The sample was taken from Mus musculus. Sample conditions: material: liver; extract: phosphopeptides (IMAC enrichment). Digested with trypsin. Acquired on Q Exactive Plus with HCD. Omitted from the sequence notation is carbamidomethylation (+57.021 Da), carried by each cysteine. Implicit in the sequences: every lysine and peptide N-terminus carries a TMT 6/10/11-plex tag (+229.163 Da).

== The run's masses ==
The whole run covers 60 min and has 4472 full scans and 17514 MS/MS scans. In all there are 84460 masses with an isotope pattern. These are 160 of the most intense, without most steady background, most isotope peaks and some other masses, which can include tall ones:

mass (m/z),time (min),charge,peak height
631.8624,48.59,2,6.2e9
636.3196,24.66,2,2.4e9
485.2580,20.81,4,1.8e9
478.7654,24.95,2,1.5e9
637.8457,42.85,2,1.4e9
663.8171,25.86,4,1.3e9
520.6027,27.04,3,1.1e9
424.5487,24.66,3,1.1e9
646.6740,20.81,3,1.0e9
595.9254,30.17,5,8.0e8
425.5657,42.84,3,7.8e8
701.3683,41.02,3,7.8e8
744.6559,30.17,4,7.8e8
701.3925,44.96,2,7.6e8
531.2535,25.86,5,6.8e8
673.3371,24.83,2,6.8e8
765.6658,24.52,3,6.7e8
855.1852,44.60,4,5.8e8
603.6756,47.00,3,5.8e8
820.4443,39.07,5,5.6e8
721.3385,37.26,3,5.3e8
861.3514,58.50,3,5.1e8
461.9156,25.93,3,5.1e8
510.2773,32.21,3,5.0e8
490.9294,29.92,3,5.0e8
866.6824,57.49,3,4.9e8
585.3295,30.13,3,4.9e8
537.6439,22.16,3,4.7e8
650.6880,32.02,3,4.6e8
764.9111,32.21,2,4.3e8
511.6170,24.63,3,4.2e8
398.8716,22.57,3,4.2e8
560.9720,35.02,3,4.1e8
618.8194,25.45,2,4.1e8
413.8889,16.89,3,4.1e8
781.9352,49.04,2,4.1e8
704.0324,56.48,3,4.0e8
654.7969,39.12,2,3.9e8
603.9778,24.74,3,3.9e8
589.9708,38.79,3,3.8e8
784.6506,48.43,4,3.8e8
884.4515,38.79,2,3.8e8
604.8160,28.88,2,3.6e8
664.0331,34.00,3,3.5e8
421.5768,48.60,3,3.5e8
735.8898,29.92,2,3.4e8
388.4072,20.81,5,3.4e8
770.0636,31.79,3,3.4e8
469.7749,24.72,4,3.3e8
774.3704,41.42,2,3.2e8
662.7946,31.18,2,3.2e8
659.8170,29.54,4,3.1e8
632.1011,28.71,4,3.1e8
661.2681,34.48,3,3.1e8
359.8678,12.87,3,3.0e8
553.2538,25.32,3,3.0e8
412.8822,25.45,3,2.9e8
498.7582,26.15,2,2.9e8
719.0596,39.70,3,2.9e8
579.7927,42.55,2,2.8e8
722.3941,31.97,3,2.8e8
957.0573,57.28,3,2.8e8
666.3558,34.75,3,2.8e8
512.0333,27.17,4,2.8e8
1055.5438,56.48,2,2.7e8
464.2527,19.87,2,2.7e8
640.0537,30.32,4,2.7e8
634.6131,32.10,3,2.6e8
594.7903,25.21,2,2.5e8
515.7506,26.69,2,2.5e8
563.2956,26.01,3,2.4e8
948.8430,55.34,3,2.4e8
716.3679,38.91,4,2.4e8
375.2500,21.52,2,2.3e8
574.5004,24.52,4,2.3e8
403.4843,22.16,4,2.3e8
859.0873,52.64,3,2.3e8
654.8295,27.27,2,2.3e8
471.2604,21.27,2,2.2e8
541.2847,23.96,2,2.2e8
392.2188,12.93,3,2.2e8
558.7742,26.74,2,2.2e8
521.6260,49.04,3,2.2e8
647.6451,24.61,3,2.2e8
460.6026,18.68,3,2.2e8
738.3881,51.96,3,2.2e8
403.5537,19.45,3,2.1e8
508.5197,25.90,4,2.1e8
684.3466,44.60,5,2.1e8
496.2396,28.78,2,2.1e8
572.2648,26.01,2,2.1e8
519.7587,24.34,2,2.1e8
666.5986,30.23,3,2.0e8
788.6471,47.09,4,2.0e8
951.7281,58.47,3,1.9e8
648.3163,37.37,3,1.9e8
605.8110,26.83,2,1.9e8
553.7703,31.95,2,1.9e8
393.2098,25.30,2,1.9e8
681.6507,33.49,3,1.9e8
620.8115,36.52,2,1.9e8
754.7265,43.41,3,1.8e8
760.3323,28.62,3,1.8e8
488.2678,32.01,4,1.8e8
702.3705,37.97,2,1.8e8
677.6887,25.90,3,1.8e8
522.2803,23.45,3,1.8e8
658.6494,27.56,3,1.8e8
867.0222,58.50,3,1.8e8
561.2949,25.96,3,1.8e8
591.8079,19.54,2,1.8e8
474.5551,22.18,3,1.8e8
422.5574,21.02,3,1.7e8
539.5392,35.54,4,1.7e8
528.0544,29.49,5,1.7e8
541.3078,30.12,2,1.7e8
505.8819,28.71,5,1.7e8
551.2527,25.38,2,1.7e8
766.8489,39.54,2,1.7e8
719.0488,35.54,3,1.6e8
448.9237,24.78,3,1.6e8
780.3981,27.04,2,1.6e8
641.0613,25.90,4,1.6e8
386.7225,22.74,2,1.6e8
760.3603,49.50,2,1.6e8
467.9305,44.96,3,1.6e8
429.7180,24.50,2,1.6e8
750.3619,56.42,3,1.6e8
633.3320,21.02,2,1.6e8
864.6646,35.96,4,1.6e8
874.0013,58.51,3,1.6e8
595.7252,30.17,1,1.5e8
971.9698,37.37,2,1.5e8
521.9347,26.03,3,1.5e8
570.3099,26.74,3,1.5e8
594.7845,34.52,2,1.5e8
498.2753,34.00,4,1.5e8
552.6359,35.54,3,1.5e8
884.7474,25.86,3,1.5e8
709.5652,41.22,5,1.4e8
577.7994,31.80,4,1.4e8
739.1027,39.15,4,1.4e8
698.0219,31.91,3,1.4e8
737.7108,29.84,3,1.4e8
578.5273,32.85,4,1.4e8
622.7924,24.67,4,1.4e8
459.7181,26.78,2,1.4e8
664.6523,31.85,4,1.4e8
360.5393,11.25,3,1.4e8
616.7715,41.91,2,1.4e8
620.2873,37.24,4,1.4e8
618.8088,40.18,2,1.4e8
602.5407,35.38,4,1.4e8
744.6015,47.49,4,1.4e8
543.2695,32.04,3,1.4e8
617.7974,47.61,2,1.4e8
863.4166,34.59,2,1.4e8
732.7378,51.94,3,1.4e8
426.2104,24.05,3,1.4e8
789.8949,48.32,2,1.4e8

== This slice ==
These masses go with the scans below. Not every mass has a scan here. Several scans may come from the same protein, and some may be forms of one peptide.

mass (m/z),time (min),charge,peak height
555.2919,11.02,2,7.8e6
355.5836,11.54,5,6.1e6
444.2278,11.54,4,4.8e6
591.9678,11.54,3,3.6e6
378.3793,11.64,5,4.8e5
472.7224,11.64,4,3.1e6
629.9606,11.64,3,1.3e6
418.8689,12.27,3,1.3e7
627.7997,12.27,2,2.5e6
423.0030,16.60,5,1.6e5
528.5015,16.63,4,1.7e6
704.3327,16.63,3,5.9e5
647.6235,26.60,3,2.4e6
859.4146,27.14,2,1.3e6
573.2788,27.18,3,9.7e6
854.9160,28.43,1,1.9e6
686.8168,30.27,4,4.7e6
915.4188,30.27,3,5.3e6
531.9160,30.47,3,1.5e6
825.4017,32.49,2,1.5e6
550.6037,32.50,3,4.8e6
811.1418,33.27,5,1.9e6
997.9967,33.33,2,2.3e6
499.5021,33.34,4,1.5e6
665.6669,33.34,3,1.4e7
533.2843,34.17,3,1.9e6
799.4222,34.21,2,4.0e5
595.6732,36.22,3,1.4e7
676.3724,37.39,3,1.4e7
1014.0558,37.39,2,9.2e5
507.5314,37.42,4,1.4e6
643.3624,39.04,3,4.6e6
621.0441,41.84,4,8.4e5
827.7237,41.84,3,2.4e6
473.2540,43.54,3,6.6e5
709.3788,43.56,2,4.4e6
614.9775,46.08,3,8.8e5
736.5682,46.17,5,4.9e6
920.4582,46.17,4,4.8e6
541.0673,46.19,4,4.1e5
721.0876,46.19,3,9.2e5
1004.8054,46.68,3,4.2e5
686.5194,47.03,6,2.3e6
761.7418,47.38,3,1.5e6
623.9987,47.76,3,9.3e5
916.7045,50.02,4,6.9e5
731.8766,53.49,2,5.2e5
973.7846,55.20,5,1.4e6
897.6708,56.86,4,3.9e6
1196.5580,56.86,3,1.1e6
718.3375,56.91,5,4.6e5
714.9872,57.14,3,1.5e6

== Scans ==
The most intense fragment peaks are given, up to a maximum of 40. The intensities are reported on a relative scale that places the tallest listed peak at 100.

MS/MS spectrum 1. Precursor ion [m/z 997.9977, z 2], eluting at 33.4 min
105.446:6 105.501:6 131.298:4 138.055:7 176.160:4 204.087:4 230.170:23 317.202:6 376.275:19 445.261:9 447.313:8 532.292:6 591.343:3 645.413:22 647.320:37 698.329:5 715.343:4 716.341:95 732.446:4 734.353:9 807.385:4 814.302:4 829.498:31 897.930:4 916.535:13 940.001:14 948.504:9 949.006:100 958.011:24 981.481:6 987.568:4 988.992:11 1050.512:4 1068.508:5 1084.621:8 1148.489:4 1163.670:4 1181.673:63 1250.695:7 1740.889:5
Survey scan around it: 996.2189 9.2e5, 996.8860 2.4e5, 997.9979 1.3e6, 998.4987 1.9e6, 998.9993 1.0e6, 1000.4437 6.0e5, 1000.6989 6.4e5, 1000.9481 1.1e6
Putative peptide: SQSDS(+79.97)PPASPSPTAK
Confidence: near certain
From: Protein phosphatase 1, regulatory subunit 12B (Ppp1r12b, A0A571BGD8)
Matched peaks: 376.28 y1, 447.31 y2, 645.41 y4, 732.45 y5, 829.50 y6, 916.54 y7, 987.57 y8, 1084.62 y9, 1181.67 y10, 591.34 y10++, 317.20 b1, 445.26 b2, 532.29 b3, 647.32 b4, 1163.67 y10-H2O, 1250.70 y11-H3PO4, 716.34 b5-H3PO4, 981.48 b8-H3PO4, 1068.51 b9-H3PO4, 1148.49 b9-H2O, 949.01 precursor-H3PO4++, 988.99 precursor-H2O++, 230.17 tag ion

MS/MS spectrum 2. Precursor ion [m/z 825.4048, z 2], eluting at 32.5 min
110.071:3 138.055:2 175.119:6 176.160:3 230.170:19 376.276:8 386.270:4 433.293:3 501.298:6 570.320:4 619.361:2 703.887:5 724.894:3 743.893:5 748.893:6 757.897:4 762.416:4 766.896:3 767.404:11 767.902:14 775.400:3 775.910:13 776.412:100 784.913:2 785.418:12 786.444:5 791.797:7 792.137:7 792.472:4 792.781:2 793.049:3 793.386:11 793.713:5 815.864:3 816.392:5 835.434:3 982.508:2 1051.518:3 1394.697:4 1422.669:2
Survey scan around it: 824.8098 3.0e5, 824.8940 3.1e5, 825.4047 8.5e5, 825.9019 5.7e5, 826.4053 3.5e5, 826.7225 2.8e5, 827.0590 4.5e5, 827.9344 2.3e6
Putative peptide: RDS(+79.97)FSENEK
Confidence: near certain
From: Pre-mRNA-splicing factor CWC22 homolog (Cwc22, Q8C5N3)
Matched peaks: 376.28 y1, 619.36 y3, 835.43 y5, 982.51 y6, 386.27 b1, 501.30 b2, 1051.52 y7-H3PO4, 570.32 b3-H3PO4, 776.41 precursor-H3PO4++, 816.39 precursor-H2O++, 230.17 tag ion

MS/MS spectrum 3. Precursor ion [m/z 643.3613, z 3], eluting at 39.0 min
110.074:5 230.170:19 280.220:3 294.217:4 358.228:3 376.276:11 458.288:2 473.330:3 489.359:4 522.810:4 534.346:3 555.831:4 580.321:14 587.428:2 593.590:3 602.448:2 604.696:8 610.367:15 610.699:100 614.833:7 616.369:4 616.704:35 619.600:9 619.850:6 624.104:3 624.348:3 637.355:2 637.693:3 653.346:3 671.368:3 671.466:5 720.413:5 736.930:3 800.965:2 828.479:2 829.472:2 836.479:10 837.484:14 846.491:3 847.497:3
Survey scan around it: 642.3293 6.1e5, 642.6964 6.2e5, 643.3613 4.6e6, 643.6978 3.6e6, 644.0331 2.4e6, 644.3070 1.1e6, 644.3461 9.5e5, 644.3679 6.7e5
Putative peptide: QAKEEDS(+79.97)IIK
Confidence: near certain
From: Solute carrier family 22, member 30 (Slc22a30, Q96LX3)
Matched peaks: 376.28 y1, 489.36 y2, 602.45 y3, 358.23 b1, 458.29 b4++, 522.81 b5++, 580.32 b6++, 671.47 y4-H3PO4, 614.83 b7-H3PO4++, 671.37 b8-H3PO4++, 610.70 precursor-H3PO4+++, 637.36 precursor-H2O+++, 230.17 tag ion, 637.69 precursor-H2O+++ isotope

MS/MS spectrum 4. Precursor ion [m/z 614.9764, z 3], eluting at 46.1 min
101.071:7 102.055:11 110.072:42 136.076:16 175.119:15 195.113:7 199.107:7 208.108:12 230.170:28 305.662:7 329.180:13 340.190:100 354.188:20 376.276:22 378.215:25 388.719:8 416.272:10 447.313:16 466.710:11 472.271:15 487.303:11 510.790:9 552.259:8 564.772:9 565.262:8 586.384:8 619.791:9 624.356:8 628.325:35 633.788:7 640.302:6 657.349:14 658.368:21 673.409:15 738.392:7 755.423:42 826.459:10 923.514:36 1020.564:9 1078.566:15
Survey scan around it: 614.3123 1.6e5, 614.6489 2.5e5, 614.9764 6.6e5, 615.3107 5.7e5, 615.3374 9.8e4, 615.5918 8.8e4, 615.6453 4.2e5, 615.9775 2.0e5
Putative peptide: NQSS(+79.97)PPPAPPLCLR
Confidence: likely
Alternatives: NQS(+79.97)SPPPAPPLCLR, long shot
From: WD repeat-containing protein 62 (Wdr62, Q3U3T8)
Matched peaks for the leading candidate: 175.12 y1, 658.37 y5, 755.42 y6, 378.22 y6++, 826.46 y7, 923.51 y8, 1020.56 y9, 510.79 y9++, 472.27 b2, 738.39 y6-NH3, 628.33 b4-H3PO4, 101.07 imm(Q), 230.17 tag ion

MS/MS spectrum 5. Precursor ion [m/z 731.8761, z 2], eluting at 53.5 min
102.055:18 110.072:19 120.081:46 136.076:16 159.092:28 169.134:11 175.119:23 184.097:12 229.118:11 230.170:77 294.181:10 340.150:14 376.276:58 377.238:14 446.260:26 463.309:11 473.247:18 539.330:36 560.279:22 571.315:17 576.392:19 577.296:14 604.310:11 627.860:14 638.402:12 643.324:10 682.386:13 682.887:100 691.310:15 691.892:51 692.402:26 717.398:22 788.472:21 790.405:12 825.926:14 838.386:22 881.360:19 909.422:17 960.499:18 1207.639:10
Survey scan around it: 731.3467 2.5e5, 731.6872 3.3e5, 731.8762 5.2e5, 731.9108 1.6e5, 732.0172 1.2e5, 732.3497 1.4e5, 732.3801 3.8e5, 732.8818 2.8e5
Putative peptide: FS(+79.97)MPDLSK
Confidence: near certain
From: Prickle-like protein 2 (Prickle2, Q80Y24)
Matched peaks: 376.28 y1, 463.31 y2, 576.39 y3, 788.47 y5, 377.24 b1, 446.26 b2-H3PO4, 577.30 b3-H3PO4, 682.89 precursor-H3PO4++, 120.08 imm(F), 230.17 tag ion

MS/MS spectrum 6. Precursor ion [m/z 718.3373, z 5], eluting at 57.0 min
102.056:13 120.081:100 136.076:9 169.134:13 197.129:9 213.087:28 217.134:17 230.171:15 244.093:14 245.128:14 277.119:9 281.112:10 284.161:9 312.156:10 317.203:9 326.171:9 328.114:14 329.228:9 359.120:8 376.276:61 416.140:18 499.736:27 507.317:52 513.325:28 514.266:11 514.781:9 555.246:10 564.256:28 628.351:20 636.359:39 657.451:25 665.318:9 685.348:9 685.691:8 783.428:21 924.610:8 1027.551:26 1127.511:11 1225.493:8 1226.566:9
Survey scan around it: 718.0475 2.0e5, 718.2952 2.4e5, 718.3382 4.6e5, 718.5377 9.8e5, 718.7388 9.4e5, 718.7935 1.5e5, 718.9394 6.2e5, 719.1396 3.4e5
Putative peptide: SPVDES(+79.97)GDEVQDPDVPVENATAPFFEMK
Confidence: very likely
From: Palladin (Palld, Q9ET54)
Matched peaks: 376.28 y1, 507.32 y2, 636.36 y3, 783.43 y4, 1027.55 y6, 317.20 b1, 513.33 b3, 628.35 b4, 1225.49 b9, 1127.51 b9-H3PO4, 1226.57 b10-H3PO4, 169.13 int PV-CO, 197.13 int PV, 213.09 int DP, 217.13 int PF-CO, 244.09 int QD, 245.13 int PF, 277.12 int FE, 312.16 int PVD, 326.17 int PVE, 328.11 int DPD, 102.06 imm(E), 120.08 imm(F), 230.17 tag ion

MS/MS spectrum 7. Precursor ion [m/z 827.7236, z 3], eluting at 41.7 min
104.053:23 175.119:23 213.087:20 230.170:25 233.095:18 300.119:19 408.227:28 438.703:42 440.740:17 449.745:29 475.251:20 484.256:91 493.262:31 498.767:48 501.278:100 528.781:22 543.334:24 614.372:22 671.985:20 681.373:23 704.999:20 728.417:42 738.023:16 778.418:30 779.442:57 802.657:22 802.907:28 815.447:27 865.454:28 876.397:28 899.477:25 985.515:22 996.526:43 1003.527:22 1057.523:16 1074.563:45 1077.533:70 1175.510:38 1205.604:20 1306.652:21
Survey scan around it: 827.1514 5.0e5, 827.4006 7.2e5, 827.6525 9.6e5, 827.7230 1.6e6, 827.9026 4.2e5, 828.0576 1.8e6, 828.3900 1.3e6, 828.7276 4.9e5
Putative peptide: ALEAGGSTSAMTPDSPPT(+79.97)PTQR
Confidence: near certain
From: Interferon gamma receptor 1 (Ifngr1, P15261)
Matched peaks: 175.12 y1, 501.28 y4, 876.40 y7, 438.70 y7++, 1175.51 y10, 543.33 b3, 614.37 b4, 728.42 b6, 815.45 b7, 1003.53 b9, 1074.56 b10, 1205.60 b11, 1306.65 b12, 484.26 y4-NH3, 681.37 y6-H3PO4, 778.42 y7-H3PO4, 865.45 y8-H3PO4, 1077.53 y10-H3PO4, 985.52 b9-H2O, 213.09 int PD, 233.10 int MT, 300.12 int PDS, 104.05 imm(M), 230.17 tag ion

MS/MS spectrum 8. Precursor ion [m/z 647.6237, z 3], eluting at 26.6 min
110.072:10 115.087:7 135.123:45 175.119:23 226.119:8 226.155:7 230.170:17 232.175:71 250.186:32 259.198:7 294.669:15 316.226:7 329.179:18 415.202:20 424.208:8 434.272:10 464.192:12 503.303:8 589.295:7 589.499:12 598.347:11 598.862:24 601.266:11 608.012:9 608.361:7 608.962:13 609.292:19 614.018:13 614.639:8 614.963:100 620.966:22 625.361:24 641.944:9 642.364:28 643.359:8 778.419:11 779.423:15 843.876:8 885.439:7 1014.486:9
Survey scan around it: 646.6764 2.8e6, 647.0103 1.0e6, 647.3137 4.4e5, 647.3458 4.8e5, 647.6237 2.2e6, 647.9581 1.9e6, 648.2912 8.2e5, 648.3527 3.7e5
Putative peptide: SRDS(+79.97)GDENEPIQER
Confidence: very likely
From: Palladin (Palld, Q9ET54)
Matched peaks: 175.12 y1, 885.44 y7, 1014.49 y8, 294.67 b3++, 464.19 b6++, 329.18 b4-H3PO4++, 415.20 b6-H3PO4++, 601.27 b9-H3PO4++, 614.96 precursor-H3PO4+++, 641.94 precursor-NH3+++, 230.17 tag ion

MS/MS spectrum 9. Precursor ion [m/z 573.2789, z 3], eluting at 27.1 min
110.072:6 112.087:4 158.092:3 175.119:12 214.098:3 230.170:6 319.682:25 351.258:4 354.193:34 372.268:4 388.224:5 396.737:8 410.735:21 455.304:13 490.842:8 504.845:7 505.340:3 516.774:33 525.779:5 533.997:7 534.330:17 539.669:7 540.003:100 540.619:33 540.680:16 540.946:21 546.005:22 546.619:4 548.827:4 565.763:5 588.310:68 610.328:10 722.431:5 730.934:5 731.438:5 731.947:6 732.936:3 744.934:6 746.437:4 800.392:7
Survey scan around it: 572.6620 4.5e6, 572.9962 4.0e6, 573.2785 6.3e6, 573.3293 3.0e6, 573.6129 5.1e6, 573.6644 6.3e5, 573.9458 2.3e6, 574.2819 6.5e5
Putative peptide: RHDS(+79.97)LPDPGTASR
Confidence: very likely
From: Ankyrin repeat and SAM domain-containing protein 1A (Anks1a, P59672)
Matched peaks: 175.12 y1, 588.31 y6, 800.39 y8, 319.68 b3++, 565.76 b7++, 158.09 y1-NH3, 354.19 b4-H3PO4++, 410.74 b5-H3PO4++, 516.77 b7-H3PO4++, 540.62 precursor-H3PO4+++, 110.07 imm(H), 112.09 imm(R-NH3), 230.17 tag ion

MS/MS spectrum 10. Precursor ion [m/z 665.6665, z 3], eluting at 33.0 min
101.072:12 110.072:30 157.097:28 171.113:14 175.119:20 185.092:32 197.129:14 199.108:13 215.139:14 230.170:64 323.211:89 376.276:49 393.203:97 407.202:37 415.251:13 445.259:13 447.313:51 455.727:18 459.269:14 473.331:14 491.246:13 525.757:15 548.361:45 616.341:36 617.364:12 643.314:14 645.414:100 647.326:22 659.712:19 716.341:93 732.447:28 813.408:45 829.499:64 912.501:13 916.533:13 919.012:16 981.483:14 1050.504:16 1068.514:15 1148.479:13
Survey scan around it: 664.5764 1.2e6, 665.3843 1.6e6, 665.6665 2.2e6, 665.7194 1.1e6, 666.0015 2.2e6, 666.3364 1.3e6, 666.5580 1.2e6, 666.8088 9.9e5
Same neutral mass as scan 1, at another charge and at about the same time. Recurring here: scan 1's b2, b4, y1, y2, y4, y5, y6 and y7.
Putative peptide: SQSDS(+79.97)PPASPSPTAK
Confidence: near certain
From: Protein phosphatase 1, regulatory subunit 12B (Ppp1r12b, A0A571BGD8)
Matched peaks: 376.28 y1, 447.31 y2, 548.36 y3, 645.41 y4, 323.21 y4++, 732.45 y5, 829.50 y6, 415.25 y6++, 916.53 y7, 445.26 b2, 647.33 b4, 716.34 b5-H3PO4, 981.48 b8-H3PO4, 1068.51 b9-H3PO4, 1148.48 b9-H2O, 157.10 int SP-CO, 171.11 int PT-CO, 185.09 int SP, 199.11 int PT, 101.07 imm(Q), 230.17 tag ion

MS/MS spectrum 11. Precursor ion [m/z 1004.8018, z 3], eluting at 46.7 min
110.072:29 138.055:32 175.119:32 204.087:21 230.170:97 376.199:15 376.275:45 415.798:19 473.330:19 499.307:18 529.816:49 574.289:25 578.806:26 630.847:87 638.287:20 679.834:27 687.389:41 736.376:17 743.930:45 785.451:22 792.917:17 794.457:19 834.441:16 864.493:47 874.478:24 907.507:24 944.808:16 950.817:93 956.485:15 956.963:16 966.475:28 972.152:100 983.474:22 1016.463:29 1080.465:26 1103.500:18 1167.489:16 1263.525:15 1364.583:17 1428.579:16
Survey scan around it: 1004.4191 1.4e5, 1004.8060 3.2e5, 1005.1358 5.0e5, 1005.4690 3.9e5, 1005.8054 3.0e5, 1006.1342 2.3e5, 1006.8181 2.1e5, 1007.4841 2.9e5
Putative peptide: S(+79.97)LSKSDSDLLTCSPTEDATM(+15.99)GSR
Confidence: toss-up
Alternatives: SLS(+79.97)KSDSDLLTCSPTEDATM(+15.99)GSR, long shot; SLSKS(+79.97)DSDLLTCSPTEDATM(+15.99)GSR, long shot
From: Ankyrin repeat and SAM domain-containing protein 1A (Anks1a, P59672)
Matched peaks for the leading candidate: 175.12 y1, 638.29 y6, 1080.47 y10, 1167.49 y11, 1428.58 y13, 578.81 b6++, 679.83 b8++, 736.38 b9++, 792.92 b10++, 1016.46 y10-CH4SO, 1103.50 y11-CH4SO, 1263.53 y12-CH4SO, 1364.58 y13-CH4SO, 499.31 b3-H3PO4, 529.82 b6-H3PO4++, 630.85 b8-H3PO4++, 687.39 b9-H3PO4++, 743.93 b10-H3PO4++, 794.46 b11-H3PO4++, 834.44 b11-H2O++, 874.48 b12-H3PO4++, 972.15 precursor-H3PO4+++, 983.47 precursor-CH4SO+++, 230.17 tag ion

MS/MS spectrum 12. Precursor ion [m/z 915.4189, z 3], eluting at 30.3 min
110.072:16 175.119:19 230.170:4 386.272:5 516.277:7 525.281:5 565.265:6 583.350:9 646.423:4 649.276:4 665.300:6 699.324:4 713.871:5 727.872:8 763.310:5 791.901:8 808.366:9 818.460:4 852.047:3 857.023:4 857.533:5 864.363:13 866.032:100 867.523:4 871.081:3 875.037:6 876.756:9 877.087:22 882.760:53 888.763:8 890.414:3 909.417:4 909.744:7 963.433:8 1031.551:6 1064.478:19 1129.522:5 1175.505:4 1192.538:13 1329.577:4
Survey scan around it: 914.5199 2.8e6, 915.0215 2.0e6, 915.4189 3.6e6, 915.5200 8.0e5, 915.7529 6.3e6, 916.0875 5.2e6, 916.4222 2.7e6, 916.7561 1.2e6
Putative peptide: RQS(+79.97)GLYDGQTHQTVTNCAQDR
Confidence: near certain
From: Formin-binding protein 1 (Fnbp1, Q80TY0)
Matched peaks: 175.12 y1, 649.28 y5, 763.31 y6, 864.36 y7, 963.43 y8, 1064.48 y9, 1192.54 y10, 665.30 y11++, 808.37 y14++, 386.27 b1, 1129.52 b7, 565.27 b7++, 1175.51 y10-NH3, 583.35 b3-H3PO4, 1031.55 b7-H3PO4, 516.28 b7-H3PO4++, 699.32 b10-H2O++, 727.87 b11-H3PO4++, 791.90 b12-H3PO4++, 882.76 precursor-H3PO4+++, 909.42 precursor-H2O+++, 909.74 precursor-NH3+++, 110.07 imm(H), 230.17 tag ion

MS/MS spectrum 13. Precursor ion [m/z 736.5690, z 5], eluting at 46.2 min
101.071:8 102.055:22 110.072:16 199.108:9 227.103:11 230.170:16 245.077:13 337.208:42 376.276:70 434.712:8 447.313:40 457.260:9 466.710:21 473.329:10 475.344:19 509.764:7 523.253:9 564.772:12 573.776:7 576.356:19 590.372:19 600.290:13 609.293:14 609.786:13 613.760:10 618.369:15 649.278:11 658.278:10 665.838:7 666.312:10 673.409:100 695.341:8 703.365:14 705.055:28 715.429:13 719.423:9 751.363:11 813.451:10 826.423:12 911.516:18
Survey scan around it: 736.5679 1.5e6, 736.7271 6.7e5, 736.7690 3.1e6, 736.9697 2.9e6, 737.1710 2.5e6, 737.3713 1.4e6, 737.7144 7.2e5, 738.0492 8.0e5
Putative peptide: SFS(+79.97)M(+15.99)HDLTAIQGDEPVGHRPYQTLPEAK
Confidence: toss-up
Alternatives: S(+79.97)FSM(+15.99)HDLTAIQGDEPVGHRPYQTLPEAK, long shot
From: Receptor expression-enhancing protein 3 (Reep3, Q99KK1)
Matched peaks for the leading candidate: 376.28 y1, 447.31 y2, 576.36 y3, 673.41 y4, 337.21 y4++, 813.45 y12++, 911.52 y14++, 658.28 b9++, 466.71 b6-H3PO4++, 523.25 b7-H3PO4++, 573.78 b8-H3PO4++, 613.76 b8-H2O++, 609.29 b9-H3PO4++, 649.28 b9-H2O++, 665.84 b10-H3PO4++, 199.11 int EP-CO, 227.10 int EP, 245.08 int DE, 101.07 imm(Q), 102.06 imm(E), 110.07 imm(H), 230.17 tag ion

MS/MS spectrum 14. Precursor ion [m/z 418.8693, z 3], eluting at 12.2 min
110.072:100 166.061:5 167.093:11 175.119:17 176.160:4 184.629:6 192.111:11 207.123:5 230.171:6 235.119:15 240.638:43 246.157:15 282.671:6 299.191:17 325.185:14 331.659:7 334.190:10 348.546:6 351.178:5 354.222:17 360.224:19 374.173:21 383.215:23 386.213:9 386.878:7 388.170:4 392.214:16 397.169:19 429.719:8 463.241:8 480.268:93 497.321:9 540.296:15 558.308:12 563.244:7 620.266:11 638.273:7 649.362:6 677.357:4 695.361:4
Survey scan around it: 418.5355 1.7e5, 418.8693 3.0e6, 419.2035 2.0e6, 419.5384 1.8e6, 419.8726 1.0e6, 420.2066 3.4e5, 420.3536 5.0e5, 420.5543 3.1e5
Putative peptide: S(+79.97)PSGHPHAR
Confidence: near certain
From: Palladin (Palld, Q9ET54)
Matched peaks: 175.12 y1, 246.16 y2, 383.22 y3, 192.11 y3++, 480.27 y4, 240.64 y4++, 429.72 y8++, 397.17 b1, 638.27 b4, 388.17 b5++, 463.24 y4-NH3, 563.24 b3-H2O, 540.30 b4-H3PO4, 620.27 b4-H2O, 677.36 b5-H3PO4, 386.21 precursor-H3PO4+++, 207.12 int HP-CO, 235.12 int HP, 110.07 imm(H), 230.17 tag ion

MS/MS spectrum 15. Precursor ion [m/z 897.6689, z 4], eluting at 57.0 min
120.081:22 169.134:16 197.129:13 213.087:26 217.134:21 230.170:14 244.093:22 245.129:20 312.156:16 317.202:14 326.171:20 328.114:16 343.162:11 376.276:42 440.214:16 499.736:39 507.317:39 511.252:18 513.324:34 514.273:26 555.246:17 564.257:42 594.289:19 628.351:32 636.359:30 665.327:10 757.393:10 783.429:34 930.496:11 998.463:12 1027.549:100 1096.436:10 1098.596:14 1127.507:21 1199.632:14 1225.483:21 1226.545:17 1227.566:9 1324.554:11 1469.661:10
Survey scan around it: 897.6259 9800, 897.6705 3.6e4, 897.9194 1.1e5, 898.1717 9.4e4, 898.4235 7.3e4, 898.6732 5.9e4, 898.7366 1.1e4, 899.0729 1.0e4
Same neutral mass as scan 6, in a different charge state and at about the same time. Recurring here: that scan's b3, b4, b9, y1, y2, y3, y4 and y6.
Putative peptide: SPVDES(+79.97)GDEVQDPDVPVENATAPFFEMK
Confidence: near certain
From: Palladin (Palld, Q9ET54)
Matched peaks: 376.28 y1, 507.32 y2, 636.36 y3, 783.43 y4, 930.50 y5, 1027.55 y6, 514.27 y6++, 1098.60 y7, 1199.63 y8, 317.20 b1, 513.32 b3, 628.35 b4, 757.39 b5, 1096.44 b8, 1225.48 b9, 1324.55 b10, 998.46 b8-H3PO4, 1127.51 b9-H3PO4, 1469.66 b12-H3PO4, 169.13 int PV-CO, 197.13 int PV, 213.09 int DP, 217.13 int PF-CO, 244.09 int QD, 245.13 int PF, 312.16 int PVD, 326.17 int PVE, 328.11 int DPD, 343.16 int VQD, 440.21 int VQDP, 511.25 int PVENA, 120.08 imm(F), 230.17 tag ion

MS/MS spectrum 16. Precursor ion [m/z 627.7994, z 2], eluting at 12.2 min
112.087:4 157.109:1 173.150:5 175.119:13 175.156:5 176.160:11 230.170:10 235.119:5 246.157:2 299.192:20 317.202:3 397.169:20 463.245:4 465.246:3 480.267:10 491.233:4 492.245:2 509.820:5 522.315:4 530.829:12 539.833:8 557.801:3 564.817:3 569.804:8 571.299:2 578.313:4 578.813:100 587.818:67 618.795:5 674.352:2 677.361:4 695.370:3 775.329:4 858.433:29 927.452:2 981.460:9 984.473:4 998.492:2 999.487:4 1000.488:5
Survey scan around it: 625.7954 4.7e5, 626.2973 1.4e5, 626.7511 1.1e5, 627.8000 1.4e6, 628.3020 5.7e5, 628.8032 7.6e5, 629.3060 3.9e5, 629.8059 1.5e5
The same neutral mass as scan 14, at another charge and at about the same time. Recurring here: scan 14's b1, y1, y2 and y4.
Putative peptide: S(+79.97)PSGHPHAR
Confidence: near certain
From: Palladin (Palld, Q9ET54)
Matched peaks: 175.12 y1, 246.16 y2, 480.27 y4, 674.35 y6, 858.43 y8, 397.17 b1, 775.33 b5, 157.11 y1-H2O, 463.25 y4-NH3, 677.36 b5-H3PO4, 578.81 precursor-H3PO4++, 618.80 precursor-H2O++, 235.12 int HP, 112.09 imm(R-NH3), 230.17 tag ion

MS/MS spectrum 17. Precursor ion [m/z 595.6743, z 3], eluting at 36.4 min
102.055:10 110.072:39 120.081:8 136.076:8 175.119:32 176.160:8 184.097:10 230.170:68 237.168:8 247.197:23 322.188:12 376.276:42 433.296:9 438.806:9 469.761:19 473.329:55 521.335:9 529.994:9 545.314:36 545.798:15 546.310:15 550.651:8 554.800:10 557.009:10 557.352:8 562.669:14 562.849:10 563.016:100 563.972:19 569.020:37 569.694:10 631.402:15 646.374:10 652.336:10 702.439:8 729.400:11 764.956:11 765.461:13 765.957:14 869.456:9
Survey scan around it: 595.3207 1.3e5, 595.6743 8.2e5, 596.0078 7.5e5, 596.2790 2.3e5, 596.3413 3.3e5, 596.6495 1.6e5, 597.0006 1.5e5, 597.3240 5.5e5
Putative peptide: unidentified

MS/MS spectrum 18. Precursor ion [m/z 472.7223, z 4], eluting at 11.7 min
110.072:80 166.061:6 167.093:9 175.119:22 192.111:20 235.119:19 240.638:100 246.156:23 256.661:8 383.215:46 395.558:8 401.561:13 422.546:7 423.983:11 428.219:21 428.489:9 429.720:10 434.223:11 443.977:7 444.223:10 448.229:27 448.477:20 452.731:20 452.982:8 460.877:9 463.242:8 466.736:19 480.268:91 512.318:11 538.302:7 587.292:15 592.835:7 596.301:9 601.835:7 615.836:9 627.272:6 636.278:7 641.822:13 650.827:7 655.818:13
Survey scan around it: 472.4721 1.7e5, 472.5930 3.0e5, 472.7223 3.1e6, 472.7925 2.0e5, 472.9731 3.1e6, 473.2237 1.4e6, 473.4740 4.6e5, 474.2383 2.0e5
Against scan 14, this peptide measures about 633.27 Da heavier. Recurring here: that scan's y1, y2, y3, y3++, y4, y4++ and y8++.
Putative peptide: GRS(+79.97)PRS(+79.97)PSGHPHAR
Confidence: near certain
From: Palladin (Palld, Q9ET54)
Matched peaks: 175.12 y1, 246.16 y2, 383.22 y3, 192.11 y3++, 480.27 y4, 240.64 y4++, 429.72 y8++, 636.28 b9++, 463.24 y4-NH3, 512.32 b3-H3PO4, 256.66 b3-H3PO4++, 466.74 b6-H3PO4++, 587.29 b9-H3PO4++, 627.27 b9-H2O++, 655.82 b10-H3PO4++, 448.23 precursor-H3PO4++++, 235.12 int HP, 110.07 imm(H), 448.48 precursor-H3PO4++++ isotope

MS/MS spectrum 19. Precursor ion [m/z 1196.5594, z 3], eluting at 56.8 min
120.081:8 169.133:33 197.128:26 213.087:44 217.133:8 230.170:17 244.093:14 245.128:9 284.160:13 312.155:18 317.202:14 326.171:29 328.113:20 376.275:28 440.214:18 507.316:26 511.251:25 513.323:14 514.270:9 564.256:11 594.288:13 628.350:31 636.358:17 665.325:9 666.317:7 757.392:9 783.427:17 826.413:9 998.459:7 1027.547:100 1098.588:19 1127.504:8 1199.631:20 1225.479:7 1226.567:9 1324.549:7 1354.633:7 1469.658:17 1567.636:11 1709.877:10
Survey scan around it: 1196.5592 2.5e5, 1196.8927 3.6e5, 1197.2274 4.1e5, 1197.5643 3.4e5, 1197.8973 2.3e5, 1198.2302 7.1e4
Same neutral mass as scan 6, at another charge and at about the same time. The peaks in common include scan 6's b3, b4, b9, y1, y2, y3, y4 and y6.
Putative peptide: SPVDES(+79.97)GDEVQDPDVPVENATAPFFEMK
Confidence: near certain
From: Palladin (Palld, Q9ET54)
Matched peaks: 376.28 y1, 507.32 y2, 636.36 y3, 783.43 y4, 1027.55 y6, 1098.59 y7, 1199.63 y8, 1709.88 y13, 317.20 b1, 513.32 b3, 628.35 b4, 757.39 b5, 1225.48 b9, 1324.55 b10, 1567.64 b12, 826.41 b6-H3PO4, 998.46 b8-H3PO4, 1127.50 b9-H3PO4, 1226.57 b10-H3PO4, 1354.63 b11-H3PO4, 1469.66 b12-H3PO4, 169.13 int PV-CO, 197.13 int PV, 213.09 int DP, 217.13 int PF-CO, 244.09 int QD, 245.13 int PF, 312.16 int PVD, 326.17 int PVE, 328.11 int DPD, 440.21 int VQDP, 511.25 int PVENA, 120.08 imm(F), 230.17 tag ion

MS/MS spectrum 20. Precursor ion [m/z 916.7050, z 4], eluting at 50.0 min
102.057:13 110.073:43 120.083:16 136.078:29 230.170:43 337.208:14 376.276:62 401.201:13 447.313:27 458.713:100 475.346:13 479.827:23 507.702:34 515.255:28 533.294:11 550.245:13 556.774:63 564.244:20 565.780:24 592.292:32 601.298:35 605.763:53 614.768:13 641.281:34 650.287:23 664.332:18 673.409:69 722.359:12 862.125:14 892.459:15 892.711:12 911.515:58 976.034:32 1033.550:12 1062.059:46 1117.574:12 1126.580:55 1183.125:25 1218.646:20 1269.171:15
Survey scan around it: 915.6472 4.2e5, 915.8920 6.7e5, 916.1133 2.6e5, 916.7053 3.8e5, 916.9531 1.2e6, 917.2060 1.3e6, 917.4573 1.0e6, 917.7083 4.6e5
Putative peptide: S(+79.97)FSMHDLTAIQ(+0.98)GDEPVGHRPYQTLPEAK
Confidence: likely
From: Receptor expression-enhancing protein 3 (Reep3, Q99KK1), if the peptide is right
Matched peaks: 376.28 y1, 447.31 y2, 673.41 y4, 337.21 y4++, 911.52 y14++, 976.03 y15++, 1033.55 y16++, 1062.06 y17++, 1126.58 y18++, 1183.13 y19++, 1218.65 y20++, 1269.17 y21++, 507.70 b6++, 564.24 b7++, 614.77 b8++, 650.29 b9++, 1117.57 y18-H2O++, 533.29 b3-H3PO4, 664.33 b4-H3PO4, 401.20 b5-H3PO4++, 458.71 b6-H3PO4++, 515.26 b7-H3PO4++, 565.78 b8-H3PO4++, 605.76 b8-H2O++, 601.30 b9-H3PO4++, 641.28 b9-H2O++, 722.36 b11-H3PO4++, 110.07 imm(H), 120.08 imm(F), 136.08 imm(Y), 230.17 tag ion

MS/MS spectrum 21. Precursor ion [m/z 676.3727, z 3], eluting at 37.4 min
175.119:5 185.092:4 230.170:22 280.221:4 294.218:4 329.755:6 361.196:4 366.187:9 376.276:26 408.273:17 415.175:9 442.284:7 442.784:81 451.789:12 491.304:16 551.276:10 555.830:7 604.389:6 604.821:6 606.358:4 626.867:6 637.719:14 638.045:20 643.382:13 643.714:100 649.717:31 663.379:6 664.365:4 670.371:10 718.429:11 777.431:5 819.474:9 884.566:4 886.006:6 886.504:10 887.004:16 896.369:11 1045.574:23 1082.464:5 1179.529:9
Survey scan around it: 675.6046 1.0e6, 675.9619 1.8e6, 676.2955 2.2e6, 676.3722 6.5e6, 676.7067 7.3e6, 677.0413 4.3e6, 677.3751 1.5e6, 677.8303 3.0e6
Putative peptide: KVES(+79.97)PETNIDK
Confidence: near certain
From: Zinc finger CCCH domain-containing protein 11A (Zc3h11a, Q6NZF1)
Matched peaks: 376.28 y1, 491.30 y2, 604.39 y3, 718.43 y4, 819.47 y5, 1045.57 y7, 294.22 b1++, 408.27 b3++, 604.82 b6++, 884.57 b4-H3PO4, 442.78 b4-H3PO4++, 555.83 b6-H3PO4++, 606.36 b7-H3PO4++, 663.38 b8-H3PO4++, 777.43 b10-H3PO4++, 643.71 precursor-H3PO4+++, 670.37 precursor-H2O+++, 230.17 tag ion

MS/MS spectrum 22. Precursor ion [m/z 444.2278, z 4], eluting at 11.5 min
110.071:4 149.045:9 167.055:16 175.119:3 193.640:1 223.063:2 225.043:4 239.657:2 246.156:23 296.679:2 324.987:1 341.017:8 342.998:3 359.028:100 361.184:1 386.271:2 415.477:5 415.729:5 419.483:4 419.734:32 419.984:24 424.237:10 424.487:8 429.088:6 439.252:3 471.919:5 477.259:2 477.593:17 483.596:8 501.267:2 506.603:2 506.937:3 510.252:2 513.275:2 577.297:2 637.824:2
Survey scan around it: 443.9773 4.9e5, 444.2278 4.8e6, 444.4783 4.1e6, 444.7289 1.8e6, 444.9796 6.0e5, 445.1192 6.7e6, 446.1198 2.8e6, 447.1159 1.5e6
Putative peptide: RHS(+79.97)GHKGDDAR
Confidence: near certain
From: Pre-mRNA-splicing factor CWC22 homolog (Cwc22, Q8C5N3)
Matched peaks: 175.12 y1, 246.16 y2, 361.18 y3, 386.27 b1, 193.64 b1++, 510.25 b9+++, 577.30 y9-H3PO4++, 296.68 b3-H3PO4++, 419.73 precursor-H3PO4++++, 110.07 imm(H), 419.98 precursor-H3PO4++++ isotope

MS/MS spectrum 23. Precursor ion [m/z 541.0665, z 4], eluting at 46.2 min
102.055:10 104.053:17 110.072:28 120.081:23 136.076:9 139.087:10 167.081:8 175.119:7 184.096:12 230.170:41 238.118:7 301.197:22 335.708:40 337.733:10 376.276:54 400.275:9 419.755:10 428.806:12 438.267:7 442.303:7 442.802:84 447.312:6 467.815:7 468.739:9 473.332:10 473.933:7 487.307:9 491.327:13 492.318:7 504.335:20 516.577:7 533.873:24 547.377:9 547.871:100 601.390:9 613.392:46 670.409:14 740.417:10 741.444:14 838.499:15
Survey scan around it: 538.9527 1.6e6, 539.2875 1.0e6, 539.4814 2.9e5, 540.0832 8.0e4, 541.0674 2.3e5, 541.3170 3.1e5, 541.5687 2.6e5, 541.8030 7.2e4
Putative peptide: SKPIPIMPAS(+79.97)PQK
Confidence: near certain
From: Isoform 3 of Dynamin-1-like protein (Dnm1l, Q8K1M6-3) (or a close relative)
Matched peaks: 376.28 y1, 504.34 y2, 601.39 y3, 301.20 y3++, 468.74 y6++, 337.73 b2++, 442.80 b4++, 491.33 b5++, 547.87 b6++, 613.39 b7++, 487.31 y2-NH3, 670.41 y4-H3PO4, 335.71 y4-H3PO4++, 741.44 y5-H3PO4, 838.50 y6-H3PO4, 419.76 y6-H3PO4++, 516.58 precursor-H3PO4++++, 104.05 imm(M), 230.17 tag ion

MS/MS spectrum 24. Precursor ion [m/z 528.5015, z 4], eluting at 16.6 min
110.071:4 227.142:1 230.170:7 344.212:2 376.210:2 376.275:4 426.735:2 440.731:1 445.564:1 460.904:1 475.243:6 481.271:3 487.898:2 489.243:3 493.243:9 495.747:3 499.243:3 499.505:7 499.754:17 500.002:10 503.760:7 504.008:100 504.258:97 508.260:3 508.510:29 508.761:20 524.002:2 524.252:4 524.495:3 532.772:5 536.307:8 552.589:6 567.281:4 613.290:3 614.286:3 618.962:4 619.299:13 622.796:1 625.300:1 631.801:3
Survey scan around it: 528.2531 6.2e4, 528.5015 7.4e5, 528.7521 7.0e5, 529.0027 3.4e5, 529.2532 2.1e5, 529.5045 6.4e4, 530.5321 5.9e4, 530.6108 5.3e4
Putative peptide: NHNRES(+79.97)QREDCK
Confidence: near certain
From: Monocarboxylate transporter 12 (Slc16a12, Q8BGC3)
Matched peaks: 376.28 y1, 536.31 y2, 532.77 y6++, 344.21 b1, 481.27 b2, 376.21 b4++, 440.73 b5++, 567.28 y7-H3PO4++, 631.80 y8-H3PO4++, 475.24 b6-H3PO4++, 504.01 precursor-H3PO4++++, 524.00 precursor-H2O++++, 110.07 imm(H), 230.17 tag ion, 504.26 precursor-H3PO4++++ isotope, 524.25 precursor-H2O++++ isotope

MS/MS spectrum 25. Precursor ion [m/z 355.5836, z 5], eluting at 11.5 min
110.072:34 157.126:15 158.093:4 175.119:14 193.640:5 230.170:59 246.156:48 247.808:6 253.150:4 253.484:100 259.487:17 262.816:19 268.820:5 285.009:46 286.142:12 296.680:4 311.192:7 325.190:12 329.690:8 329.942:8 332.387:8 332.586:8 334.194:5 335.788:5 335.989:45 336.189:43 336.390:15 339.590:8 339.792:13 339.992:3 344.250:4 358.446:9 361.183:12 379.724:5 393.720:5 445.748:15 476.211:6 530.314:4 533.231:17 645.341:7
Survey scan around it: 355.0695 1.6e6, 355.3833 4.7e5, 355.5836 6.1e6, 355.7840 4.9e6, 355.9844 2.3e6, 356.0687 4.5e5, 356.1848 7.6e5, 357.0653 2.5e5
Same neutral mass as scan 22, in a different charge state and at about the same time. Shared peaks include that scan's b1++, y1, y2 and y3.
Putative peptide: RHS(+79.97)GHKGDDAR
Confidence: near certain
From: Pre-mRNA-splicing factor CWC22 homolog (Cwc22, Q8C5N3)
Matched peaks: 175.12 y1, 246.16 y2, 361.18 y3, 476.21 y4, 533.23 y5, 445.75 y6++, 193.64 b1++, 158.09 y1-NH3, 296.68 b3-H3PO4++, 325.19 b4-H3PO4++, 393.72 b5-H3PO4++, 335.99 precursor-H3PO4^5, 530.31 int KGD, 645.34 int KGDD, 110.07 imm(H), 230.17 tag ion, 336.19 precursor-H3PO4^5 isotope, 336.39 precursor-H3PO4^5 2nd isotope

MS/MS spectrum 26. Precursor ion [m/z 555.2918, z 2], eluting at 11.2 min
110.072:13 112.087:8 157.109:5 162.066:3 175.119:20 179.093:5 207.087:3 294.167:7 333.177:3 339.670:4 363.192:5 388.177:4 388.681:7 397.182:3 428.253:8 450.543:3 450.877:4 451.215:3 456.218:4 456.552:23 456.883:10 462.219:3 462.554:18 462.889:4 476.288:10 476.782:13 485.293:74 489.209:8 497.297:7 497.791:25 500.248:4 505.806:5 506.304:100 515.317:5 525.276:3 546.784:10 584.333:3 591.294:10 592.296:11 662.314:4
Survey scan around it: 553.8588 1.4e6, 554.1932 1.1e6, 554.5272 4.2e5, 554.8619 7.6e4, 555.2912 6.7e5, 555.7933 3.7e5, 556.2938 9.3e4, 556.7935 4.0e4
Putative peptide: no peptide assigned

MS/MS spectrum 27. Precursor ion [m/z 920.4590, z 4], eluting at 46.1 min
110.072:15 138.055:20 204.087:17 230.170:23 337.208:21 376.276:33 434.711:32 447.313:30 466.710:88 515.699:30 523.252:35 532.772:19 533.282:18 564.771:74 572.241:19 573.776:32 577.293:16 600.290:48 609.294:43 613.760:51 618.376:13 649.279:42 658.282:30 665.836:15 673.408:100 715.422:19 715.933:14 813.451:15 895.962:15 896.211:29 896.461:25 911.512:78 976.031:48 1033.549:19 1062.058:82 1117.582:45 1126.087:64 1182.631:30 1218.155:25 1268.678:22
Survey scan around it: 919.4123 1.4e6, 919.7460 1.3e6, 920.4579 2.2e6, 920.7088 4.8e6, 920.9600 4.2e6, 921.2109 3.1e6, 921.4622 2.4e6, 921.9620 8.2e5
Putative peptide: S(+79.97)FSM(+15.99)HDLTAIQGDEPVGHRPYQTLPEAK
Confidence: toss-up
Alternatives: SFS(+79.97)M(+15.99)HDLTAIQGDEPVGHRPYQTLPEAK, toss-up
From: Receptor expression-enhancing protein 3 (Reep3, Q99KK1)
Matched peaks for the leading candidate: 376.28 y1, 447.31 y2, 673.41 y4, 337.21 y4++, 813.45 y12++, 911.51 y14++, 976.03 y15++, 1033.55 y16++, 1062.06 y17++, 1126.09 y18++, 1182.63 y19++, 1218.16 y20++, 1268.68 y21++, 515.70 b6++, 572.24 b7++, 658.28 b9++, 1117.58 y18-NH3++, 466.71 b6-H3PO4++, 523.25 b7-H3PO4++, 573.78 b8-H3PO4++, 613.76 b8-H2O++, 609.29 b9-H3PO4++, 649.28 b9-H2O++, 665.84 b10-H3PO4++, 895.96 precursor-H3PO4++++, 110.07 imm(H), 230.17 tag ion, 896.21 precursor-H3PO4++++ isotope, 896.46 precursor-H3PO4++++ 2nd isotope

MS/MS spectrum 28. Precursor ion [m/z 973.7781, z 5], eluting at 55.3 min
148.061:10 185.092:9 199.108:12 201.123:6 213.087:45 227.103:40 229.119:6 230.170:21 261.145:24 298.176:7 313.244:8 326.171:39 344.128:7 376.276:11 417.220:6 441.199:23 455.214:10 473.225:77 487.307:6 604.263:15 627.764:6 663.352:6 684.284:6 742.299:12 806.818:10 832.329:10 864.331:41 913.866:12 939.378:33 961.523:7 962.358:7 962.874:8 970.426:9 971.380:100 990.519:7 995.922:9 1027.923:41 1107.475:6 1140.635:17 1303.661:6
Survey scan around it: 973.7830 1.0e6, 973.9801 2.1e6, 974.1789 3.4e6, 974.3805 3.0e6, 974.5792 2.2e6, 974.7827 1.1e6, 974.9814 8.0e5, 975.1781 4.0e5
Putative peptide: FSEMMDHM(+15.99)GGDEDVDLPEVDGADDDS(+79.97)QDS(+79.97)DDEKMPDLE
Confidence: likely
Alternatives: FSEM(+15.99)MDHMGGDEDVDLPEVDGADDDS(+79.97)QDS(+79.97)DDEKMPDLE, long shot; FSEMM(+15.99)DHMGGDEDVDLPEVDGADDDS(+79.97)QDS(+79.97)DDEKMPDLE, long shot
From: Prostaglandin E synthase 3 (Ptges3, Q9R0Q7)
Matched peaks for the leading candidate: 148.06 y1, 261.15 y2, 473.23 y4, 604.26 y5, 961.52 y6, 970.43 b6, 1107.48 b7, 627.76 b8++, 742.30 b11++, 806.82 b12++, 864.33 b13++, 913.87 b14++, 971.38 b15++, 1027.92 b16++, 455.21 y4-H2O, 185.09 int PD-CO, 199.11 int PE-CO, 201.12 int DL-CO, 213.09 int PD, 227.10 int PE, 229.12 int DL, 326.17 int DLP, 344.13 int MPD, 441.20 int PEVD, 487.31 int EK, 230.17 tag ion

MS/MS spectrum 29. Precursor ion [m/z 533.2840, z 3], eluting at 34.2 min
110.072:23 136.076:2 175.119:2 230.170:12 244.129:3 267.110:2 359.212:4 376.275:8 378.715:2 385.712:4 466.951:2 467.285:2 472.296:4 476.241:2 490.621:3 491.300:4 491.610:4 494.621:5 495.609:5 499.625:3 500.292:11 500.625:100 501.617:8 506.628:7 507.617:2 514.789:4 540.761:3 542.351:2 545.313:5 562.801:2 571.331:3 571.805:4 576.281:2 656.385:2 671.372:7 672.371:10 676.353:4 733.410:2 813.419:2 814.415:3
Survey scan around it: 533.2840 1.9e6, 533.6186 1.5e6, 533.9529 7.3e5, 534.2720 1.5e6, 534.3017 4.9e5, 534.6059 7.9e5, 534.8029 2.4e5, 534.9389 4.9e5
Putative peptide: ELPSAGS(+79.97)RDK
Confidence: very likely
Alternatives: ELPS(+79.97)AGSRDK, long shot
From: Isoform 3 of Dynamin-1-like protein (Dnm1l, Q8K1M6-3) (or a close relative)
Matched peaks for the leading candidate: 376.28 y1, 491.30 y2, 359.21 b1, 472.30 b2, 656.39 b4, 514.79 y8-H3PO4++, 571.33 y9-H3PO4++, 562.80 b9-H3PO4++, 500.63 precursor-H3PO4+++, 230.17 tag ion

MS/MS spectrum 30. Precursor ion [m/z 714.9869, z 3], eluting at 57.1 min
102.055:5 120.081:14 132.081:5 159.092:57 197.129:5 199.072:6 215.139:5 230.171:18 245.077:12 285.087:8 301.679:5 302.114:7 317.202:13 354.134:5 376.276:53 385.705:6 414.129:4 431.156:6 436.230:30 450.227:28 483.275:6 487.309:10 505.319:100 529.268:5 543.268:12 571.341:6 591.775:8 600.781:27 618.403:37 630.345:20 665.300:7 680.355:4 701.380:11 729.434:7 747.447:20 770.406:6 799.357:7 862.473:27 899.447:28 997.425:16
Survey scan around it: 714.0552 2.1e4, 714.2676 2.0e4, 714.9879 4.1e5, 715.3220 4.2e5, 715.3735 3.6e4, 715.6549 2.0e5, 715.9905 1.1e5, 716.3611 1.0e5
Putative peptide: SPS(+79.97)FAS(+79.97)EWDEIEK
Confidence: very likely
From: Ankyrin repeat and SAM domain-containing protein 1A (Anks1a, P59672)
Matched peaks: 376.28 y1, 505.32 y2, 618.40 y3, 747.45 y4, 862.47 y5, 317.20 b1, 799.36 b5, 487.31 y2-H2O, 729.43 y4-H2O, 483.28 b3-H3PO4, 630.35 b4-H3PO4, 701.38 b5-H3PO4, 997.43 b7-H3PO4, 245.08 int DE, 302.11 int WD, 431.16 int EWD, 102.06 imm(E), 120.08 imm(F), 159.09 imm(W), 230.17 tag ion

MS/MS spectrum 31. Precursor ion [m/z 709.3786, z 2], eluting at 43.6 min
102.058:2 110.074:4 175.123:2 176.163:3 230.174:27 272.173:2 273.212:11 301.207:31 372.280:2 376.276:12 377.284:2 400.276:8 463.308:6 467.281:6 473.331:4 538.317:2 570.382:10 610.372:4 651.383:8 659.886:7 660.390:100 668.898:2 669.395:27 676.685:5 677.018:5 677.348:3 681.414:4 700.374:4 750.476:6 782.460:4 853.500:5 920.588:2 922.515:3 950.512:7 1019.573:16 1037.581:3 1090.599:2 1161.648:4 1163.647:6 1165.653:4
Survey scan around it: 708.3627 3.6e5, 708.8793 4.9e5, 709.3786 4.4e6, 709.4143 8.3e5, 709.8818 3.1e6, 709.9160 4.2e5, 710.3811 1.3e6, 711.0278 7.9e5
Putative peptide: APS(+79.97)ATAFSK
Confidence: near certain
From: Cobl-like 1 (Cobll1, B1AZ26)
Matched peaks: 376.28 y1, 463.31 y2, 610.37 y3, 681.41 y4, 782.46 y5, 853.50 y6, 301.21 b1, 922.52 y7-H3PO4, 1019.57 y8-H3PO4, 467.28 b3-H3PO4, 538.32 b4-H3PO4, 273.21 a1, 660.39 precursor-H3PO4++, 700.37 precursor-H2O++

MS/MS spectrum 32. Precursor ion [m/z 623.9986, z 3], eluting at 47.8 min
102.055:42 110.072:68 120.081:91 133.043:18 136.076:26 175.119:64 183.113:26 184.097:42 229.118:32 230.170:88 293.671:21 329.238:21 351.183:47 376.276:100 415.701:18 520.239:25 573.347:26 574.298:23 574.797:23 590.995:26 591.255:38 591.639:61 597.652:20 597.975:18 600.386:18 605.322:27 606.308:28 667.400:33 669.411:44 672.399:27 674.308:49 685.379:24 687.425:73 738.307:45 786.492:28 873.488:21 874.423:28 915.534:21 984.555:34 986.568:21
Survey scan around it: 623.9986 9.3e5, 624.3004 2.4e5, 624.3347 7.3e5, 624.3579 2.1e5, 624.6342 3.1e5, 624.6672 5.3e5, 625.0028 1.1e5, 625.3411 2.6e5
Putative peptide: no reliable match

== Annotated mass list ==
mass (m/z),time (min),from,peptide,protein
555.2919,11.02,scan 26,unlabelled,-
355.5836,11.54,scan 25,RHS(+79.97)GHKGDDAR,Cwc22
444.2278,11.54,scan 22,RHS(+79.97)GHKGDDAR,Cwc22
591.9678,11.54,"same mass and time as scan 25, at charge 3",RHS(+79.97)GHKGDDAR,Cwc22
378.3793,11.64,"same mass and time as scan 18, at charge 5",GRS(+79.97)PRS(+79.97)PSGHPHAR,Palld
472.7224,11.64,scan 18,GRS(+79.97)PRS(+79.97)PSGHPHAR,Palld
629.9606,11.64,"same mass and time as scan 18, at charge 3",GRS(+79.97)PRS(+79.97)PSGHPHAR,Palld
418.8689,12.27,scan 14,S(+79.97)PSGHPHAR,Palld
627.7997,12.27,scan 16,S(+79.97)PSGHPHAR,Palld
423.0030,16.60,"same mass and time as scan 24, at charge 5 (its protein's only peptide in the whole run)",NHNRES(+79.97)QREDCK,Slc16a12 (rests on one peptide)
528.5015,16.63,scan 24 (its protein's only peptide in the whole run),NHNRES(+79.97)QREDCK,Slc16a12 (rests on one peptide)
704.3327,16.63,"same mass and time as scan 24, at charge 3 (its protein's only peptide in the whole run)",NHNRES(+79.97)QREDCK,Slc16a12 (rests on one peptide)
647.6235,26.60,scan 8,SRDS(+79.97)GDENEPIQER,Palld
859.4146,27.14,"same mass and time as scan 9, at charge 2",RHDS(+79.97)LPDPGTASR,Anks1a
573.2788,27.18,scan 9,RHDS(+79.97)LPDPGTASR,Anks1a
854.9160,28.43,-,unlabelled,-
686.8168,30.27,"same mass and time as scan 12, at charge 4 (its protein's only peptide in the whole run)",RQS(+79.97)GLYDGQTHQTVTNCAQDR,Fnbp1 (rests on one peptide)
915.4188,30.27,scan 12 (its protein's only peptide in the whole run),RQS(+79.97)GLYDGQTHQTVTNCAQDR,Fnbp1 (rests on one peptide)
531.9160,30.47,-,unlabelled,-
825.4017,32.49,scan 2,RDS(+79.97)FSENEK,Cwc22
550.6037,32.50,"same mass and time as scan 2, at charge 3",RDS(+79.97)FSENEK,Cwc22
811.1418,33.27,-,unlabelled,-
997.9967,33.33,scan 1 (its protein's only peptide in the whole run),SQSDS(+79.97)PPASPSPTAK,Ppp1r12b (rests on one peptide)
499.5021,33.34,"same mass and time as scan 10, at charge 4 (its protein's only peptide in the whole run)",SQSDS(+79.97)PPASPSPTAK,Ppp1r12b (rests on one peptide)
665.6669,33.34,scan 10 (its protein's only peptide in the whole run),SQSDS(+79.97)PPASPSPTAK,Ppp1r12b (rests on one peptide)
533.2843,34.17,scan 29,ELPSAGS(+79.97)RDK (site uncertain),Dnm1l (or a close relative)
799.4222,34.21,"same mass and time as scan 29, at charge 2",ELPSAGS(+79.97)RDK (site uncertain),Dnm1l (or a close relative)
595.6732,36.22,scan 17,unlabelled,-
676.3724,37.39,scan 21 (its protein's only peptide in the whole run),KVES(+79.97)PETNIDK,Zc3h11a (rests on one peptide)
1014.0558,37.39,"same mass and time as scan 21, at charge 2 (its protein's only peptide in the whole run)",KVES(+79.97)PETNIDK,Zc3h11a (rests on one peptide)
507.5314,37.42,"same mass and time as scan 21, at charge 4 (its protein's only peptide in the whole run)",KVES(+79.97)PETNIDK,Zc3h11a (rests on one peptide)
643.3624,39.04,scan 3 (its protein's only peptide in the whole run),QAKEEDS(+79.97)IIK,Slc22a30 (rests on one peptide)
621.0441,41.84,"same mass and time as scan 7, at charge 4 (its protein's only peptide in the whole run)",ALEAGGSTSAMTPDSPPT(+79.97)PTQR,Ifngr1 (rests on one peptide)
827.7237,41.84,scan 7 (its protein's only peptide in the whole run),ALEAGGSTSAMTPDSPPT(+79.97)PTQR,Ifngr1 (rests on one peptide)
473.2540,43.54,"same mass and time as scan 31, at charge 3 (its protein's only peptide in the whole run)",APS(+79.97)ATAFSK,Cobll1 (rests on one peptide)
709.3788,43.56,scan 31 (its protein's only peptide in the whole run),APS(+79.97)ATAFSK,Cobll1 (rests on one peptide)
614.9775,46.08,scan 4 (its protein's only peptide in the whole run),NQSS(+79.97)PPPAPPLCLR (site uncertain),Wdr62 (rests on one peptide)
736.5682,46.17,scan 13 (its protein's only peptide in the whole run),SFS(+79.97)M(+15.99)HDLTAIQGDEPVGHRPYQTLPEAK (site uncertain),Reep3 (rests on one peptide)
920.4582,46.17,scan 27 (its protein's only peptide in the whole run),S(+79.97)FSM(+15.99)HDLTAIQGDEPVGHRPYQTLPEAK (site uncertain),Reep3 (rests on one peptide)
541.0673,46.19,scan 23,SKPIPIMPAS(+79.97)PQK,Dnm1l (or a close relative)
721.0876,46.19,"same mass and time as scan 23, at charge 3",SKPIPIMPAS(+79.97)PQK,Dnm1l (or a close relative)
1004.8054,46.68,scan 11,S(+79.97)LSKSDSDLLTCSPTEDATM(+15.99)GSR (site uncertain),Anks1a
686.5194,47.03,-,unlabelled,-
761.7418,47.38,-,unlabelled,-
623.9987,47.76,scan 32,unlabelled,-
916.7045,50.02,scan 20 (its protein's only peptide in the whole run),S(+79.97)FSMHDLTAIQ(+0.98)GDEPVGHRPYQTLPEAK (uncertain),"Reep3, if the peptide is right (rests on one peptide)"
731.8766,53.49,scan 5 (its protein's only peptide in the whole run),FS(+79.97)MPDLSK,Prickle2 (rests on one peptide)
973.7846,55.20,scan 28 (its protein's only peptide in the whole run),FSEMMDHM(+15.99)GGDEDVDLPEVDGADDDS(+79.97)QDS(+79.97)DDEKMPDLE (site uncertain),Ptges3 (rests on one peptide)
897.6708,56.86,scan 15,SPVDES(+79.97)GDEVQDPDVPVENATAPFFEMK,Palld
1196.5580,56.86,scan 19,SPVDES(+79.97)GDEVQDPDVPVENATAPFFEMK,Palld
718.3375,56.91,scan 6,SPVDES(+79.97)GDEVQDPDVPVENATAPFFEMK,Palld
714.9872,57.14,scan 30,SPS(+79.97)FAS(+79.97)EWDEIEK,Anks1a

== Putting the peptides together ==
- Scans 2, 22 and 25: 2 peptides of Pre-mRNA-splicing factor CWC22 homolog (Cwc22, Q8C5N3). These scans cover residues 827-835 and 860-870 of its 908 residues.
- Scans 6, 8, 14, 15, 16, 18 and 19: 4 peptides of Palladin (Palld, Q9ET54). These scans cover residues 1004-1031, 1124-1137 and 1143-1156 of its 1408 residues.
- Scans 9, 11 and 30: 3 peptides of Ankyrin repeat and SAM domain-containing protein 1A (Anks1a, P59672). These scans cover residues 638-660, 677-689 and 900-912 of its 1150 residues.
- Scans 23 and 29: 2 peptides of Isoform 3 of Dynamin-1-like protein (Dnm1l, Q8K1M6-3). These scans cover residues 523-532 and 570-582 of its 699 residues. Each could also come from a close relative.